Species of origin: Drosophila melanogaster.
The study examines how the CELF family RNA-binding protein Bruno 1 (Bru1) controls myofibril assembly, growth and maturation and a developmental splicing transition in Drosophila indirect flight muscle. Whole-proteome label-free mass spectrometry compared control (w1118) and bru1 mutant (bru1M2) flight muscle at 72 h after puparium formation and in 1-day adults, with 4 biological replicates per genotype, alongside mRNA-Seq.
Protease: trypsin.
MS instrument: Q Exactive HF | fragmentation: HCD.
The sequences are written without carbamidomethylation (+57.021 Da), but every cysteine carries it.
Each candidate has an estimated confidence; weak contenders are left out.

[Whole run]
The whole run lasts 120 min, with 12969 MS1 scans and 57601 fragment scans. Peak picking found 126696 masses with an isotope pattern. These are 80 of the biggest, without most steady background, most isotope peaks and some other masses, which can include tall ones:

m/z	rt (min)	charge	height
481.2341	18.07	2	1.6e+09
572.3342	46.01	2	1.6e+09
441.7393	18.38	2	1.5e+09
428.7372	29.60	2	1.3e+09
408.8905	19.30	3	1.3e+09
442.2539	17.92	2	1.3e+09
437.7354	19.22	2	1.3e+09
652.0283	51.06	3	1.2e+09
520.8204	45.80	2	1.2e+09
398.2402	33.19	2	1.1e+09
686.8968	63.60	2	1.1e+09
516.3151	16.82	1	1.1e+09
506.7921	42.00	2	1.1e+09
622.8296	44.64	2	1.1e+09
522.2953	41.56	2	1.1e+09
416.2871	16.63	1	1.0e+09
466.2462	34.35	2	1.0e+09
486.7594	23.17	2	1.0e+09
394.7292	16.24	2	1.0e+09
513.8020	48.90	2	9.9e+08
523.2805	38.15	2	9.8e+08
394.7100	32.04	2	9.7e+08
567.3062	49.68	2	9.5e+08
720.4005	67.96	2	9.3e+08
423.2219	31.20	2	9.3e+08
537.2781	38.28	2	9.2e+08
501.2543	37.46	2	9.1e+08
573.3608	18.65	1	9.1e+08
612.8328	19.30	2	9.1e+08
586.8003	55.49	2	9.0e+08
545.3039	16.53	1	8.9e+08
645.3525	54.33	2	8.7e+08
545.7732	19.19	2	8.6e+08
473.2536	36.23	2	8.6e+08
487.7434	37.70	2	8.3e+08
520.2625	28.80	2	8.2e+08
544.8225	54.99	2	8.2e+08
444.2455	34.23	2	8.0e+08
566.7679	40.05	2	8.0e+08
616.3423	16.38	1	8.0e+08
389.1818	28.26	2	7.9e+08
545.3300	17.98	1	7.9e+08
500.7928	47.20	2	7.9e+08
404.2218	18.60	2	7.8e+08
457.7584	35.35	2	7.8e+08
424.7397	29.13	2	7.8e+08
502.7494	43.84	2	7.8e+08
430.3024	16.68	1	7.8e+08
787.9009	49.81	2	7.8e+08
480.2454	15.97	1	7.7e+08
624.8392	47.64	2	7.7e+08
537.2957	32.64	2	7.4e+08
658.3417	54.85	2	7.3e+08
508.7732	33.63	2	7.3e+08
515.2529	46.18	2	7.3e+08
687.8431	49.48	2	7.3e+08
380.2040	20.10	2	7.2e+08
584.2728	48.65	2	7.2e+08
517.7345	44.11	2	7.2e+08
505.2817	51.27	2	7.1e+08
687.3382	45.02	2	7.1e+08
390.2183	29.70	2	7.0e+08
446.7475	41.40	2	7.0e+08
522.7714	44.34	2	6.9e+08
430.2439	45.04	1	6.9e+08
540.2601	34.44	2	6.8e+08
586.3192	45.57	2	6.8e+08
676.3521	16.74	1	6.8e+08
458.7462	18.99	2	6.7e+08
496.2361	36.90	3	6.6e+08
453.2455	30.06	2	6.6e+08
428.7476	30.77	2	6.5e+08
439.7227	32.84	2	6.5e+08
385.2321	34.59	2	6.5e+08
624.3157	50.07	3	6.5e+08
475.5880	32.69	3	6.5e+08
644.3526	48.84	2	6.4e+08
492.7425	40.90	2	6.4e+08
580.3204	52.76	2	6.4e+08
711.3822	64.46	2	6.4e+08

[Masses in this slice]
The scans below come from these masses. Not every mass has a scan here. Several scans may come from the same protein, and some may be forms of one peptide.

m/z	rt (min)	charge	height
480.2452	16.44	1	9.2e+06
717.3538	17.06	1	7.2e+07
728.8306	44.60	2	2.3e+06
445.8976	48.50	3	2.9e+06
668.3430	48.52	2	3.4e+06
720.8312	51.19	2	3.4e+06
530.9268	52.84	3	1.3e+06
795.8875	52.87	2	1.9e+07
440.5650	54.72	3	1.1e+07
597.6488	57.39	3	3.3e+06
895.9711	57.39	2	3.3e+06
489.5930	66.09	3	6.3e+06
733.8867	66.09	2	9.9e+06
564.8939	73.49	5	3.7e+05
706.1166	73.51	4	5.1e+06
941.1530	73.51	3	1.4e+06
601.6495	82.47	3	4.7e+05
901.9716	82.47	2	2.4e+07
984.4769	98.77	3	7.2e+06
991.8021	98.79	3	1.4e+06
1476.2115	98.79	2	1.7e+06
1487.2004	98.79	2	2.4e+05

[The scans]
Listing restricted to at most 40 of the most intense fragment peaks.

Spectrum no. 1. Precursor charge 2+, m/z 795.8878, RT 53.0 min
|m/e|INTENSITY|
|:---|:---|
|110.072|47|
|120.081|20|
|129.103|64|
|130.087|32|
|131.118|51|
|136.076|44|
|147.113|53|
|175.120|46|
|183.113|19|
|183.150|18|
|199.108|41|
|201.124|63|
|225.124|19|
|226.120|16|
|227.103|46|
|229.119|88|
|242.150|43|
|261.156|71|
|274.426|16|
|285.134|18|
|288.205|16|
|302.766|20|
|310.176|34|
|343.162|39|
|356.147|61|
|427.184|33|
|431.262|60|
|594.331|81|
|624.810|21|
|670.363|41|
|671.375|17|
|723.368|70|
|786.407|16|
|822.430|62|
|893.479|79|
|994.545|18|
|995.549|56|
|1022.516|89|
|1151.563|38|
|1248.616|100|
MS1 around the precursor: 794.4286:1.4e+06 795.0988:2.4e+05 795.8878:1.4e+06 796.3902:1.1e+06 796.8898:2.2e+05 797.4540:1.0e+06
Top hit: IDNPEEAVEYGINK
Estimated confidence: firm
Not ruled out: none close
Ion assignments:
147.113	y1+
261.156	y2+
431.262	y4+
594.331	y5+
723.368	y6+
822.430	y7+
893.479	y8+
1022.516	y9+
1151.563	y10+
1248.616	y11+
624.810	y11++
229.119	b2+
343.162	b3+
129.103	y1-H2O+
130.087	y1-NH3+
201.124	a2+
199.108	int(PE-CO)
227.103	int(PE)
356.147	int(PEE)
427.184	int(PEEA)
136.076	imm. Y

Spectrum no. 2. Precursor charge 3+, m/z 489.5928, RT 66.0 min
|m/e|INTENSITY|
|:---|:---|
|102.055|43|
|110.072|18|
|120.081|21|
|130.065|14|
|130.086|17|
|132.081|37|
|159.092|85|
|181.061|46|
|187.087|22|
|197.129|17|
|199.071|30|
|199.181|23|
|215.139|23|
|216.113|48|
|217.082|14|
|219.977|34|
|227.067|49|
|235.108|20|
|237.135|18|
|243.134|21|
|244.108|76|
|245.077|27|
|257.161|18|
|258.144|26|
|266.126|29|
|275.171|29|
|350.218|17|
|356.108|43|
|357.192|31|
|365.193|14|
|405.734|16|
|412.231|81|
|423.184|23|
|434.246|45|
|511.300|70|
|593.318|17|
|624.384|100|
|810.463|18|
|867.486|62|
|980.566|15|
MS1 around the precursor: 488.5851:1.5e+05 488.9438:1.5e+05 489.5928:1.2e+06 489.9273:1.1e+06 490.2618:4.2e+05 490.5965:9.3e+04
Top hit: EDELLGWLVHQK
Estimated confidence: firm
Not ruled out: none close
Ion assignments:
275.171	y2+
412.231	y3+
511.300	y4+
624.384	y5+
810.463	y6+
405.734	y6++
867.486	y7+
434.246	y7++
980.566	y8+
245.077	b2+
130.086	y1-NH3+
257.161	y2-H2O+
258.144	y2-NH3+
227.067	b2-H2O+
356.108	b3-H2O+
102.055	a1+
217.082	a2+
215.139	int(EL-CO)
216.113	int(GW-CO)
237.135	int(VH)
243.134	int(EL)
244.108	int(GW)
266.126	int(HQ)
350.218	int(LVH)
357.192	int(LGW)
365.193	int(VHQ)
110.072	imm. H
159.092	imm. W

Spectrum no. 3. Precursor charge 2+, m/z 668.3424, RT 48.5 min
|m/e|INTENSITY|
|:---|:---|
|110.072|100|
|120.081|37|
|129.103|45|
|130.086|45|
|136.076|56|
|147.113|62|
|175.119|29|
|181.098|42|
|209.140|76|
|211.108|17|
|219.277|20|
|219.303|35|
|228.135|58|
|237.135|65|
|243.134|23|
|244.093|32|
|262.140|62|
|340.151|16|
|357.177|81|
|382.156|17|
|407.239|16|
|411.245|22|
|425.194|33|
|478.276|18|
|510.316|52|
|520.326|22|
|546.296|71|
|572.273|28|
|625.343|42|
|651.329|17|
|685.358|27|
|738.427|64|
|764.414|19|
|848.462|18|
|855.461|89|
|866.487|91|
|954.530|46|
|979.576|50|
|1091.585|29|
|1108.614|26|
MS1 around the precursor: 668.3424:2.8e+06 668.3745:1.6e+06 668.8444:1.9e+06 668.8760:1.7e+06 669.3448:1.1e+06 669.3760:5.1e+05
Top hit: M[+15.9949]PHVAVLFYDK
Estimated confidence: firm
Not ruled out: none close
Ion assignments:
147.113	y1+
262.140	y2+
572.273	y4+
685.358	y5+
855.461	y7+
954.530	y8+
1091.585	y9+
546.296	y9++
382.156	b3+
651.329	b6+
764.414	b7+
129.103	y1-H2O+
130.086	y1-NH3+
181.098	b2-CH4SO+
209.140	int(HV-CO)
237.135	int(HV)
407.239	int(HVAV)
110.072	imm. H
120.081	imm. F
136.076	imm. Y
Probable second peptide in the scan: INELQLDVHVR, 2+, precursor 668.37. Ions: y1+ 175.119, b2+ 228.135, b3+ 357.177, y3+ 411.245, y4+ 510.316, y5+ 625.343, y6+ 738.427, y7+ 866.487, y8+ 979.576, y9+ 1108.614

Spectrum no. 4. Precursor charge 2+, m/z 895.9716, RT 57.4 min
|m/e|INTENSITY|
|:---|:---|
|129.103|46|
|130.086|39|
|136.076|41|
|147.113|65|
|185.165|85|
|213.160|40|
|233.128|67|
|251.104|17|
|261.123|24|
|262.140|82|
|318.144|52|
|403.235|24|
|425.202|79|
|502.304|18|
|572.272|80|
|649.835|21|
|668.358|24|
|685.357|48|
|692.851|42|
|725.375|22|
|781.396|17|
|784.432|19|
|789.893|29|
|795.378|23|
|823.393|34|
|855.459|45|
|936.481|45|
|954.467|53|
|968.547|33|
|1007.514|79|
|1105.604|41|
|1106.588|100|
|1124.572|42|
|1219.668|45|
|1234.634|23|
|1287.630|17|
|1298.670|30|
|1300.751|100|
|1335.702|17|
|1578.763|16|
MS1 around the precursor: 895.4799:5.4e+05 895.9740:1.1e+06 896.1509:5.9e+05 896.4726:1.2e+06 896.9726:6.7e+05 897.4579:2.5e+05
Top hit: LVENTEHLAVIFYDK
Estimated confidence: firm
Not ruled out: none close
Ion assignments:
147.113	y1+
262.140	y2+
425.202	y3+
572.272	y4+
685.357	y5+
784.432	y6+
855.459	y7+
968.547	y8+
1105.604	y9+
1234.634	y10+
1335.702	y11+
668.358	y11++
725.375	y12++
1578.763	y13+
789.893	y13++
213.160	b2+
823.393	b7+
936.481	b8+
1007.514	b9+
1106.588	b10+
1219.668	b11+
129.103	y1-H2O+
130.086	y1-NH3+
185.165	a2+
136.076	imm. Y

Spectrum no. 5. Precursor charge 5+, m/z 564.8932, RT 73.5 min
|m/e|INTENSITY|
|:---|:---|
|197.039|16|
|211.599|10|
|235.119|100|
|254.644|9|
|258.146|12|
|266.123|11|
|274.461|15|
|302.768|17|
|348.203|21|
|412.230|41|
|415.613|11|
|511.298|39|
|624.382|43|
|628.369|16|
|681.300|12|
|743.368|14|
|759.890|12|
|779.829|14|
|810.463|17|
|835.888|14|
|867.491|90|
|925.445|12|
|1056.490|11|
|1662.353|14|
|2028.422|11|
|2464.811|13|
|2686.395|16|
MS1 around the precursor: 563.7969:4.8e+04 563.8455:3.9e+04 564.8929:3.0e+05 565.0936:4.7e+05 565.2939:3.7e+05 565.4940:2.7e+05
Against scan 2, this peptide measures about 1353.67 Da heavier. Recurring here: that scan's y3+, y4+, y5+, y6+ and y7+.
Top hit: GIPHIYEGDLMKEDELLGWLVHQK
Estimated confidence: tentative
Not ruled out: none close
Ion assignments:
412.230	y3+
511.298	y4+
624.382	y5+
810.463	y6+
867.491	y7+
258.146	y2-NH3+
348.203	int(IPH)

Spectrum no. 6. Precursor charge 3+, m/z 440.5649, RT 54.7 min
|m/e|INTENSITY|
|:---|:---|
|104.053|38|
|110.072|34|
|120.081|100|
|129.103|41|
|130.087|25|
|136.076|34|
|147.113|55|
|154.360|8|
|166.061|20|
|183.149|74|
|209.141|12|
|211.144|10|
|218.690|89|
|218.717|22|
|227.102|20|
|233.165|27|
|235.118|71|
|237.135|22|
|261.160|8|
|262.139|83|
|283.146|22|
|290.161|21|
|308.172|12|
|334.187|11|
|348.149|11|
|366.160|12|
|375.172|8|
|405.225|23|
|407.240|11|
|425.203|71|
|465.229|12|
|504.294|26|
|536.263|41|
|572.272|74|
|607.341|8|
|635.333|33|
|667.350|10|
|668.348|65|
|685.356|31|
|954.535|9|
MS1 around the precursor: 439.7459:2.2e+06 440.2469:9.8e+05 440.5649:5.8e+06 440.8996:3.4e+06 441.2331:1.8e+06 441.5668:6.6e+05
Against scan 3, this peptide measures about 16.00 Da lighter. The peaks in common include that scan's y1+, y2+, y4+, y5+ and y8+. Shifted by that mass: that scan's b3+ to 366.160, b6+ to 635.333.
Top hit: MPHVAVLFYDK
Estimated confidence: firm
Not ruled out: none close
Ion assignments:
147.113	y1+
262.139	y2+
425.203	y3+
572.272	y4+
685.356	y5+
954.535	y8+
366.160	b3+
465.229	b4+
536.263	b5+
635.333	b6+
129.103	y1-H2O+
130.087	y1-NH3+
667.350	y5-H2O+
348.149	b3-H2O+
607.341	a6+
209.141	int(HV-CO)
233.165	int(LF-CO)
235.118	int(PH)
237.135	int(HV)
261.160	int(LF)
308.172	int(HVA)
334.187	int(PHV)
405.225	int(PHVA)
407.240	int(HVAV)
504.294	int(PHVAV)
104.053	imm. M
110.072	imm. H
120.081	imm. F
136.076	imm. Y

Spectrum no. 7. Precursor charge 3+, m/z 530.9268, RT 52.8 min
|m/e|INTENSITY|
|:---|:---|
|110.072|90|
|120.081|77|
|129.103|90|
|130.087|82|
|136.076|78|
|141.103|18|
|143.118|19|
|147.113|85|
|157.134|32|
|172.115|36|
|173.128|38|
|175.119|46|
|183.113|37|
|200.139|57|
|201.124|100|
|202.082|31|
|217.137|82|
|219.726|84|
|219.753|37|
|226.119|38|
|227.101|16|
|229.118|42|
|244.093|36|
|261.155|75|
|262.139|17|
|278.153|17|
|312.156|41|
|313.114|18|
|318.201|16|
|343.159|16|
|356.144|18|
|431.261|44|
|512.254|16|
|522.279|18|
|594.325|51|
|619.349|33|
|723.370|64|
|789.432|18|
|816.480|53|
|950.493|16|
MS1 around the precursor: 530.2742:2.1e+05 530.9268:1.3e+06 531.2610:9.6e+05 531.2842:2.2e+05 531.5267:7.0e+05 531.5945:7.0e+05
Same neutral mass as scan 1, in a different charge state and at about the same time. Recurring here: that scan's b2+, b3+, y1+, y2+, y4+, y5+ and y6+.
Top hit: IDNPEEAVEYGINK
Estimated confidence: firm
Not ruled out: none close
Ion assignments:
147.113	y1+
261.155	y2+
431.261	y4+
594.325	y5+
723.370	y6+
229.118	b2+
343.159	b3+
129.103	y1-H2O+
130.087	y1-NH3+
201.124	a2+
356.144	int(PEE)
136.076	imm. Y

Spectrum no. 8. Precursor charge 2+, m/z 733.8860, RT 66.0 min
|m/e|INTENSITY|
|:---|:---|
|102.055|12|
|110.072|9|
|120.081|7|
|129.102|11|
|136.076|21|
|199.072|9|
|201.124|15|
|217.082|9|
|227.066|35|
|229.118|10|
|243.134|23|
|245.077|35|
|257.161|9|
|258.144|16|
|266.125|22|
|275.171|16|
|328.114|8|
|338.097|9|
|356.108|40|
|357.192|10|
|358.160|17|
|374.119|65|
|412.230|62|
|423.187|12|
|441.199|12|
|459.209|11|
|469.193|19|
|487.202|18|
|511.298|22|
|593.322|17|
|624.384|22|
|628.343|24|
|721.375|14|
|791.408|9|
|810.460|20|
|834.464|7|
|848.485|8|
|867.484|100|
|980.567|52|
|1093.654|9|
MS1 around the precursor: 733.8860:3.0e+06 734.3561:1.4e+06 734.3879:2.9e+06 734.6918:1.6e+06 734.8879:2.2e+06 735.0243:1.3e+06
Same neutral mass as scan 2, at another charge and at about the same time. The peaks in common include scan 2's b2+, y2+, y3+, y4+, y5+, y6+, y7+ and y8+.
Top hit: EDELLGWLVHQK
Estimated confidence: firm
Not ruled out: none close
Ion assignments:
275.171	y2+
412.230	y3+
511.298	y4+
624.384	y5+
810.460	y6+
867.484	y7+
980.567	y8+
1093.654	y9+
245.077	b2+
374.119	b3+
487.202	b4+
129.102	y1-H2O+
257.161	y2-H2O+
258.144	y2-NH3+
227.066	b2-H2O+
356.108	b3-H2O+
469.193	b4-H2O+
102.055	a1+
217.082	a2+
459.209	a4+
243.134	int(EL)
266.125	int(HQ)
357.192	int(LGW)
358.160	int(DEL)
110.072	imm. H

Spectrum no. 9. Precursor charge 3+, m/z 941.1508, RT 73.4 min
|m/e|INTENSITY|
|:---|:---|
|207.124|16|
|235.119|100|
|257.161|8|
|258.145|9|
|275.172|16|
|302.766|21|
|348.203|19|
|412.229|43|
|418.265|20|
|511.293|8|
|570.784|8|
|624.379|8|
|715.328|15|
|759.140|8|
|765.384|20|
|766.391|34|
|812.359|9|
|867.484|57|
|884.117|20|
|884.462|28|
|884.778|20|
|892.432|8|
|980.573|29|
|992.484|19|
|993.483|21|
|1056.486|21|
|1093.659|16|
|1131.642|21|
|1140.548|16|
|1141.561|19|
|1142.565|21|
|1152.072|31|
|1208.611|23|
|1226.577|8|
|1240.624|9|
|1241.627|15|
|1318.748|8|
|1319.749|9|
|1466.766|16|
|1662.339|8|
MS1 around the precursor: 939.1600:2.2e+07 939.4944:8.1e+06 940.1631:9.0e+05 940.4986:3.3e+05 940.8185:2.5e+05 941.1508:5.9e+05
Top hit: GIPHIYEGDLMKEDELLGWLVHQK as its M+1 isotope
Estimated confidence: good
Not ruled out: none close
Ion assignments:
275.172	y2+
412.229	y3+
511.293	y4+
624.379	y5+
867.484	y7+
980.573	y8+
1093.659	y9+
1466.766	y12+
1152.072	y19++
1208.611	y20++
884.117	y22+++
1226.577	b11+
257.161	y2-H2O+
258.145	y2-NH3+
348.203	int(IPH)

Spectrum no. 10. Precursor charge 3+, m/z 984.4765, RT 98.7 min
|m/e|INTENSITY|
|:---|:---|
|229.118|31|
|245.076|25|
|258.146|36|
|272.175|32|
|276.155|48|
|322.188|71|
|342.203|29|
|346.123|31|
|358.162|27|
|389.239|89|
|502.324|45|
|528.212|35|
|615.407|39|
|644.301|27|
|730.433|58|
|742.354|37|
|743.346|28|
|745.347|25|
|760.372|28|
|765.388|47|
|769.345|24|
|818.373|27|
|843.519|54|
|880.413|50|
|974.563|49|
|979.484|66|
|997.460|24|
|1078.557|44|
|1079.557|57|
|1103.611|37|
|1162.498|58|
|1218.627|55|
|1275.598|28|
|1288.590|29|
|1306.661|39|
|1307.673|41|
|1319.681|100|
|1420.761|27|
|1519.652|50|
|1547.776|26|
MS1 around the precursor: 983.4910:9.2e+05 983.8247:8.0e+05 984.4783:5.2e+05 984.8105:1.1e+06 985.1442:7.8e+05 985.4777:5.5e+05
Top hit: WLTDQTSSDQIEDITDEMLDLIIEK
Estimated confidence: firm
Not ruled out: none close
Ion assignments:
276.155	y2+
389.239	y3+
502.324	y4+
615.407	y5+
730.433	y6+
843.519	y7+
974.563	y8+
1103.611	y9+
1218.627	y10+
1319.681	y11+
1547.776	y13+
644.301	b5+
745.347	b6+
1162.498	b10+
1275.598	b11+
1519.652	b13+
258.146	y2-H2O+
765.388	y13-H2O++
272.175	a2+
229.118	int(DI)
245.076	int(ED)
342.203	int(LDL)
346.123	int(TDE)
358.162	int(IED)
Probable second peptide in the scan: TVGLCGATPWEDLQIDIVVDTINDFR, 3+, precursor 983.16. Ions: y2+ 322.188, y7+ 880.413, y8+ 979.484, y9+ 1078.557, y11+ 1306.661

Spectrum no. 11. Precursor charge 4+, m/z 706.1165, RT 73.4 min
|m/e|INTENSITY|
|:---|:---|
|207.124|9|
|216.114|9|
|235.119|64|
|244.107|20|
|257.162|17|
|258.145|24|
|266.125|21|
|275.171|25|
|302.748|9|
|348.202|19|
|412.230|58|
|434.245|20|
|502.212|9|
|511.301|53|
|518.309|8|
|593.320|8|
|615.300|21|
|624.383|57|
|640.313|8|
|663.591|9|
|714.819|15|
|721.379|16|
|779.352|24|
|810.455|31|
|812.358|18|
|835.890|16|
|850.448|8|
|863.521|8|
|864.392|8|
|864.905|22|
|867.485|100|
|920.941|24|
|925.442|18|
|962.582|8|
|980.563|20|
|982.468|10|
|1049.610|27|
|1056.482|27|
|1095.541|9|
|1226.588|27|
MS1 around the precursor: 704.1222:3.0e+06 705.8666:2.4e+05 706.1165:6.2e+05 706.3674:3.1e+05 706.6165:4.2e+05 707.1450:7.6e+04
Top hit: GIPHIYEGDLMKEDELLGWLVHQK as its M+1 isotope
Estimated confidence: firm
Not ruled out: none close
Ion assignments:
275.171	y2+
412.230	y3+
511.301	y4+
624.383	y5+
810.455	y6+
867.485	y7+
434.245	y7++
980.563	y8+
518.309	b5+
982.468	b9+
1095.541	b10+
1226.588	b11+
864.392	b15++
920.941	b16++
257.162	y2-H2O+
258.145	y2-NH3+
850.448	y7-NH3+
207.124	int(PH-CO)
216.114	int(GW-CO)
235.119	int(PH)
244.107	int(GW)
266.125	int(HQ)
348.202	int(IPH)
502.212	int(KEDE)
640.313	int(PHIYE)

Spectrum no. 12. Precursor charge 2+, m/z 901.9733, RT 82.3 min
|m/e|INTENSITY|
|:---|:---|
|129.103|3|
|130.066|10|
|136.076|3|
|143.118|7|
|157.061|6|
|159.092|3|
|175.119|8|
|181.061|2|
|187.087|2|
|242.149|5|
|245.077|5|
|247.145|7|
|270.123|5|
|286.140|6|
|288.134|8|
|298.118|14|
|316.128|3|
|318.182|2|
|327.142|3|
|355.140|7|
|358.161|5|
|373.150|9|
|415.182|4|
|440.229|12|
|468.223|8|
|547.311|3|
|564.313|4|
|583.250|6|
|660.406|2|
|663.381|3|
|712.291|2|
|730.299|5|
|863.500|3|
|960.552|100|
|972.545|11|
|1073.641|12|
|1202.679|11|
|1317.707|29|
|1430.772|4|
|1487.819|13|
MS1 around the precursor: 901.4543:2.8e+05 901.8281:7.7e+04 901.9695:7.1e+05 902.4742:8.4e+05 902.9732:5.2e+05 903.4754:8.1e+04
Top hit: EWGIDEIPSIVLFER
Estimated confidence: firm
Not ruled out: none close
Ion assignments:
175.119	y1+
564.313	y4+
663.381	y5+
863.500	y7+
960.552	y8+
1073.641	y9+
1202.679	y10+
1317.707	y11+
1430.772	y12+
1487.819	y13+
316.128	b2+
373.150	b3+
730.299	b6+
298.118	b2-H2O+
355.140	b3-H2O+
468.223	b4-H2O+
583.250	b5-H2O+
712.291	b6-H2O+
288.134	a2+
245.077	int(DE)
286.140	int(GID)
358.161	int(IDE)
415.182	int(GIDE)
159.092	imm. W

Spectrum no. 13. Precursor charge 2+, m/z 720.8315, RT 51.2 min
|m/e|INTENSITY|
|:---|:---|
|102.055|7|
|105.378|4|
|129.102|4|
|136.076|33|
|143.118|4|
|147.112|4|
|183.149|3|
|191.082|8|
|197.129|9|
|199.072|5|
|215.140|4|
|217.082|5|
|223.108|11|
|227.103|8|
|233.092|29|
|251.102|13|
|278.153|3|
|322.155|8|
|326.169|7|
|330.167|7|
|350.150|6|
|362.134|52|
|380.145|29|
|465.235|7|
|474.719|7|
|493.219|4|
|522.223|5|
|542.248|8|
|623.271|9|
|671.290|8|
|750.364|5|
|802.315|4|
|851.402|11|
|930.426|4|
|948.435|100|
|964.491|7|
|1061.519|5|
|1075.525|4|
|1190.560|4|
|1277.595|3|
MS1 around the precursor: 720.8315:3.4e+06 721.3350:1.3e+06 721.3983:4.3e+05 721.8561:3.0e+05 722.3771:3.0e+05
Top hit: YSEIPEVTDEMK
Estimated confidence: firm
Not ruled out: none close
Ion assignments:
147.112	y1+
278.153	y2+
522.223	y4+
623.271	y5+
948.435	y8+
474.719	y8++
1061.519	y9+
1190.560	y10+
1277.595	y11+
251.102	b2+
380.145	b3+
129.102	y1-H2O+
930.426	y8-H2O+
233.092	b2-H2O+
362.134	b3-H2O+
223.108	a2+
199.072	int(SE-H2O)
217.082	int(SE)
227.103	int(PE)
326.169	int(PEV)
330.167	int(SEI)
542.248	int(PEVTD)
671.290	int(PEVTDE)
102.055	imm. E
136.076	imm. Y

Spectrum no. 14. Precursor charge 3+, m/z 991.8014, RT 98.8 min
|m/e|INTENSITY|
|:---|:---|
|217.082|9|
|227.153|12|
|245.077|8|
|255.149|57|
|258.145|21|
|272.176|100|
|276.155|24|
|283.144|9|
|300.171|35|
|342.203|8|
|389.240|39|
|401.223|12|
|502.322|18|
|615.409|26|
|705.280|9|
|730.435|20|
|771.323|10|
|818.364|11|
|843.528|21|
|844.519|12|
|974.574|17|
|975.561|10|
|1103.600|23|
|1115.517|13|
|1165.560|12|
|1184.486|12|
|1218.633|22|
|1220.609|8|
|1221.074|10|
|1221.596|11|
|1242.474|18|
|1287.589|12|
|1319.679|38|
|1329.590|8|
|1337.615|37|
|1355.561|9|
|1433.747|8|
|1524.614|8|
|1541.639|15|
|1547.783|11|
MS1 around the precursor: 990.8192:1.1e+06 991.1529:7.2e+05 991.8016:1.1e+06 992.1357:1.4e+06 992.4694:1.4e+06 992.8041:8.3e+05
Against scan 10, the neutral mass is about 21.97 Da heavier. Recurring here: scan 10's y5+, y6+, y7+, y8+, y9+, y10+, y11+ and y13+. Shifted by that mass: scan 10's b10+ to 1184.486, b13+ to 1541.639.
Top hit: WLTDQTSSDQIEDITDEMLDLIIEK plus a sodium ion in place of a proton (+21.982 Da), site not determined
Estimated confidence: good
Not ruled out: none close
Ion assignments:
276.155	y2+
389.240	y3+
502.322	y4+
615.409	y5+
730.435	y6+
843.528	y7+
974.574	y8+
1103.600	y9+
1218.633	y10+
1319.679	y11+
1547.783	y13+
1165.560	y20++
1337.615	y23++
300.171	b2+
401.223	b3+
1184.486	b10+
1541.639	b13+
258.145	y2-H2O+
1221.074	y21-NH3++
1524.614	b13-NH3+
272.176	a2+
217.082	int(TD)
245.077	int(ED)
342.203	int(LDL)

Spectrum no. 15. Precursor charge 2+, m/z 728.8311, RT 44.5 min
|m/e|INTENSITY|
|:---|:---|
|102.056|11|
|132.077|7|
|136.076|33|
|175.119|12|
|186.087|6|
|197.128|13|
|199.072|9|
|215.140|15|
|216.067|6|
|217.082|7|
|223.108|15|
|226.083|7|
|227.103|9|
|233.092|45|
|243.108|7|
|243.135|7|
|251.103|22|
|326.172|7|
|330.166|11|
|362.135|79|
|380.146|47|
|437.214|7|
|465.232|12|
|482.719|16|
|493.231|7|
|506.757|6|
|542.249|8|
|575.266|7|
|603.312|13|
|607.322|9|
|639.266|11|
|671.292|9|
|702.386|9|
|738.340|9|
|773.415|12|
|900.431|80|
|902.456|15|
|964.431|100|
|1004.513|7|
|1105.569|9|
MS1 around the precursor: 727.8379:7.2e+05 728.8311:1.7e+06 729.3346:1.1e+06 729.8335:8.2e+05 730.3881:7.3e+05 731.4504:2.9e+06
Relative to scan 13, the neutral mass is about 16.00 Da heavier. Shared peaks include scan 13's b2+ and b3+. Moved by the same mass, divided by the ion's charge: that scan's y5+ to 639.266, y8+ to 964.431, y8++ to 482.719.
Top hit: YSEIPEVTDEM[+15.9949]K
Estimated confidence: good
Not ruled out: none close
Ion assignments:
639.266	y5+
738.340	y6+
964.431	y8+
482.719	y8++
251.103	b2+
380.146	b3+
493.231	b4+
575.266	y5-CH4SO+
900.431	y8-CH4SO+
233.092	b2-H2O+
362.135	b3-H2O+
223.108	a2+
465.232	a4+
199.072	int(SE-H2O)
215.140	int(EI-CO)
217.082	int(SE)
227.103	int(PE)
243.135	int(EI)
326.172	int(PEV)
330.166	int(SEI)
542.249	int(PEVTD)
671.292	int(PEVTDE)
102.056	imm. E
136.076	imm. Y

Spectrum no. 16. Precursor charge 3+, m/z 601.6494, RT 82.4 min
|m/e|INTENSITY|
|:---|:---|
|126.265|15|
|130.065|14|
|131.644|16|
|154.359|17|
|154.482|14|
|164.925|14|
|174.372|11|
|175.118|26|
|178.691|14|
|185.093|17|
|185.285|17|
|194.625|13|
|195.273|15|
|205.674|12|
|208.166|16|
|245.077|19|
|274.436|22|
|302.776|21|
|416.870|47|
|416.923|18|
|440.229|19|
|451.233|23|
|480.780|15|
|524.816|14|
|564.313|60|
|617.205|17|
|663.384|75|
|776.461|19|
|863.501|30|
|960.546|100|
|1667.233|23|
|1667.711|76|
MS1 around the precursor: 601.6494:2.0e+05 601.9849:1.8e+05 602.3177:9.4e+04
The same neutral mass as scan 12, at another charge and at about the same time. The peaks in common include scan 12's y1+, y4+, y5+, y7+ and y8+.
Top hit: EWGIDEIPSIVLFER
Estimated confidence: firm
Not ruled out: none close
Ion assignments:
175.118	y1+
451.233	y3+
564.313	y4+
663.384	y5+
776.461	y6+
863.501	y7+
960.546	y8+
480.780	y8++
185.093	int(PS)
245.077	int(DE)

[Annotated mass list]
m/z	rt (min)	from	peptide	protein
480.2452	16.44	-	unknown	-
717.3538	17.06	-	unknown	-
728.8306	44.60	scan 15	YSEIPEVTDEM[+15.9949]K	hlk
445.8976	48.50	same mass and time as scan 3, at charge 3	M[+15.9949]PHVAVLFYDK	hlk
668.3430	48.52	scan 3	M[+15.9949]PHVAVLFYDK	hlk
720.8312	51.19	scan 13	YSEIPEVTDEMK	hlk
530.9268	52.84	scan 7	IDNPEEAVEYGINK	hlk
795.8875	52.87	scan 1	IDNPEEAVEYGINK	hlk
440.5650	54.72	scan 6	MPHVAVLFYDK	hlk
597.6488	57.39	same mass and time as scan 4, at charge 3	LVENTEHLAVIFYDK	hlk
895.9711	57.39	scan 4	LVENTEHLAVIFYDK	hlk
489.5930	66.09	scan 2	EDELLGWLVHQK	hlk
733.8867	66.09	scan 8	EDELLGWLVHQK	hlk
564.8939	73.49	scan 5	GIPHIYEGDLMKEDELLGWLVHQK (uncertain)	hlk, if the peptide is right
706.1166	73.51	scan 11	GIPHIYEGDLMKEDELLGWLVHQK as its M+1 isotope	hlk
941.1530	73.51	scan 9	GIPHIYEGDLMKEDELLGWLVHQK as its M+1 isotope	hlk
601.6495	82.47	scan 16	EWGIDEIPSIVLFER	hlk
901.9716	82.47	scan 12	EWGIDEIPSIVLFER	hlk
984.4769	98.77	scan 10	WLTDQTSSDQIEDITDEMLDLIIEK	hlk
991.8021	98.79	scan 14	WLTDQTSSDQIEDITDEMLDLIIEK + a sodium ion in place of a proton (+21.982 Da) (site open)	hlk
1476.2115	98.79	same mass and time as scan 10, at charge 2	WLTDQTSSDQIEDITDEMLDLIIEK	hlk
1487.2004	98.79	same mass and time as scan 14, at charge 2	WLTDQTSSDQIEDITDEMLDLIIEK and a sodium ion in place of a proton (+21.982 Da), position not fixed by the fragments	hlk

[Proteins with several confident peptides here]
- Scans 1, 2, 3, 4, 6, 7, 8, 9, 10, 11, 12, 13, 14, 15 and 16: 8 peptides of Hulk, isoform K (hlk, Q0E9N2). These scans cover residues 425-438, 466-501, 538-576, 578-589 and 592-606 of its 1746 residues. Scan 5 may belong here too.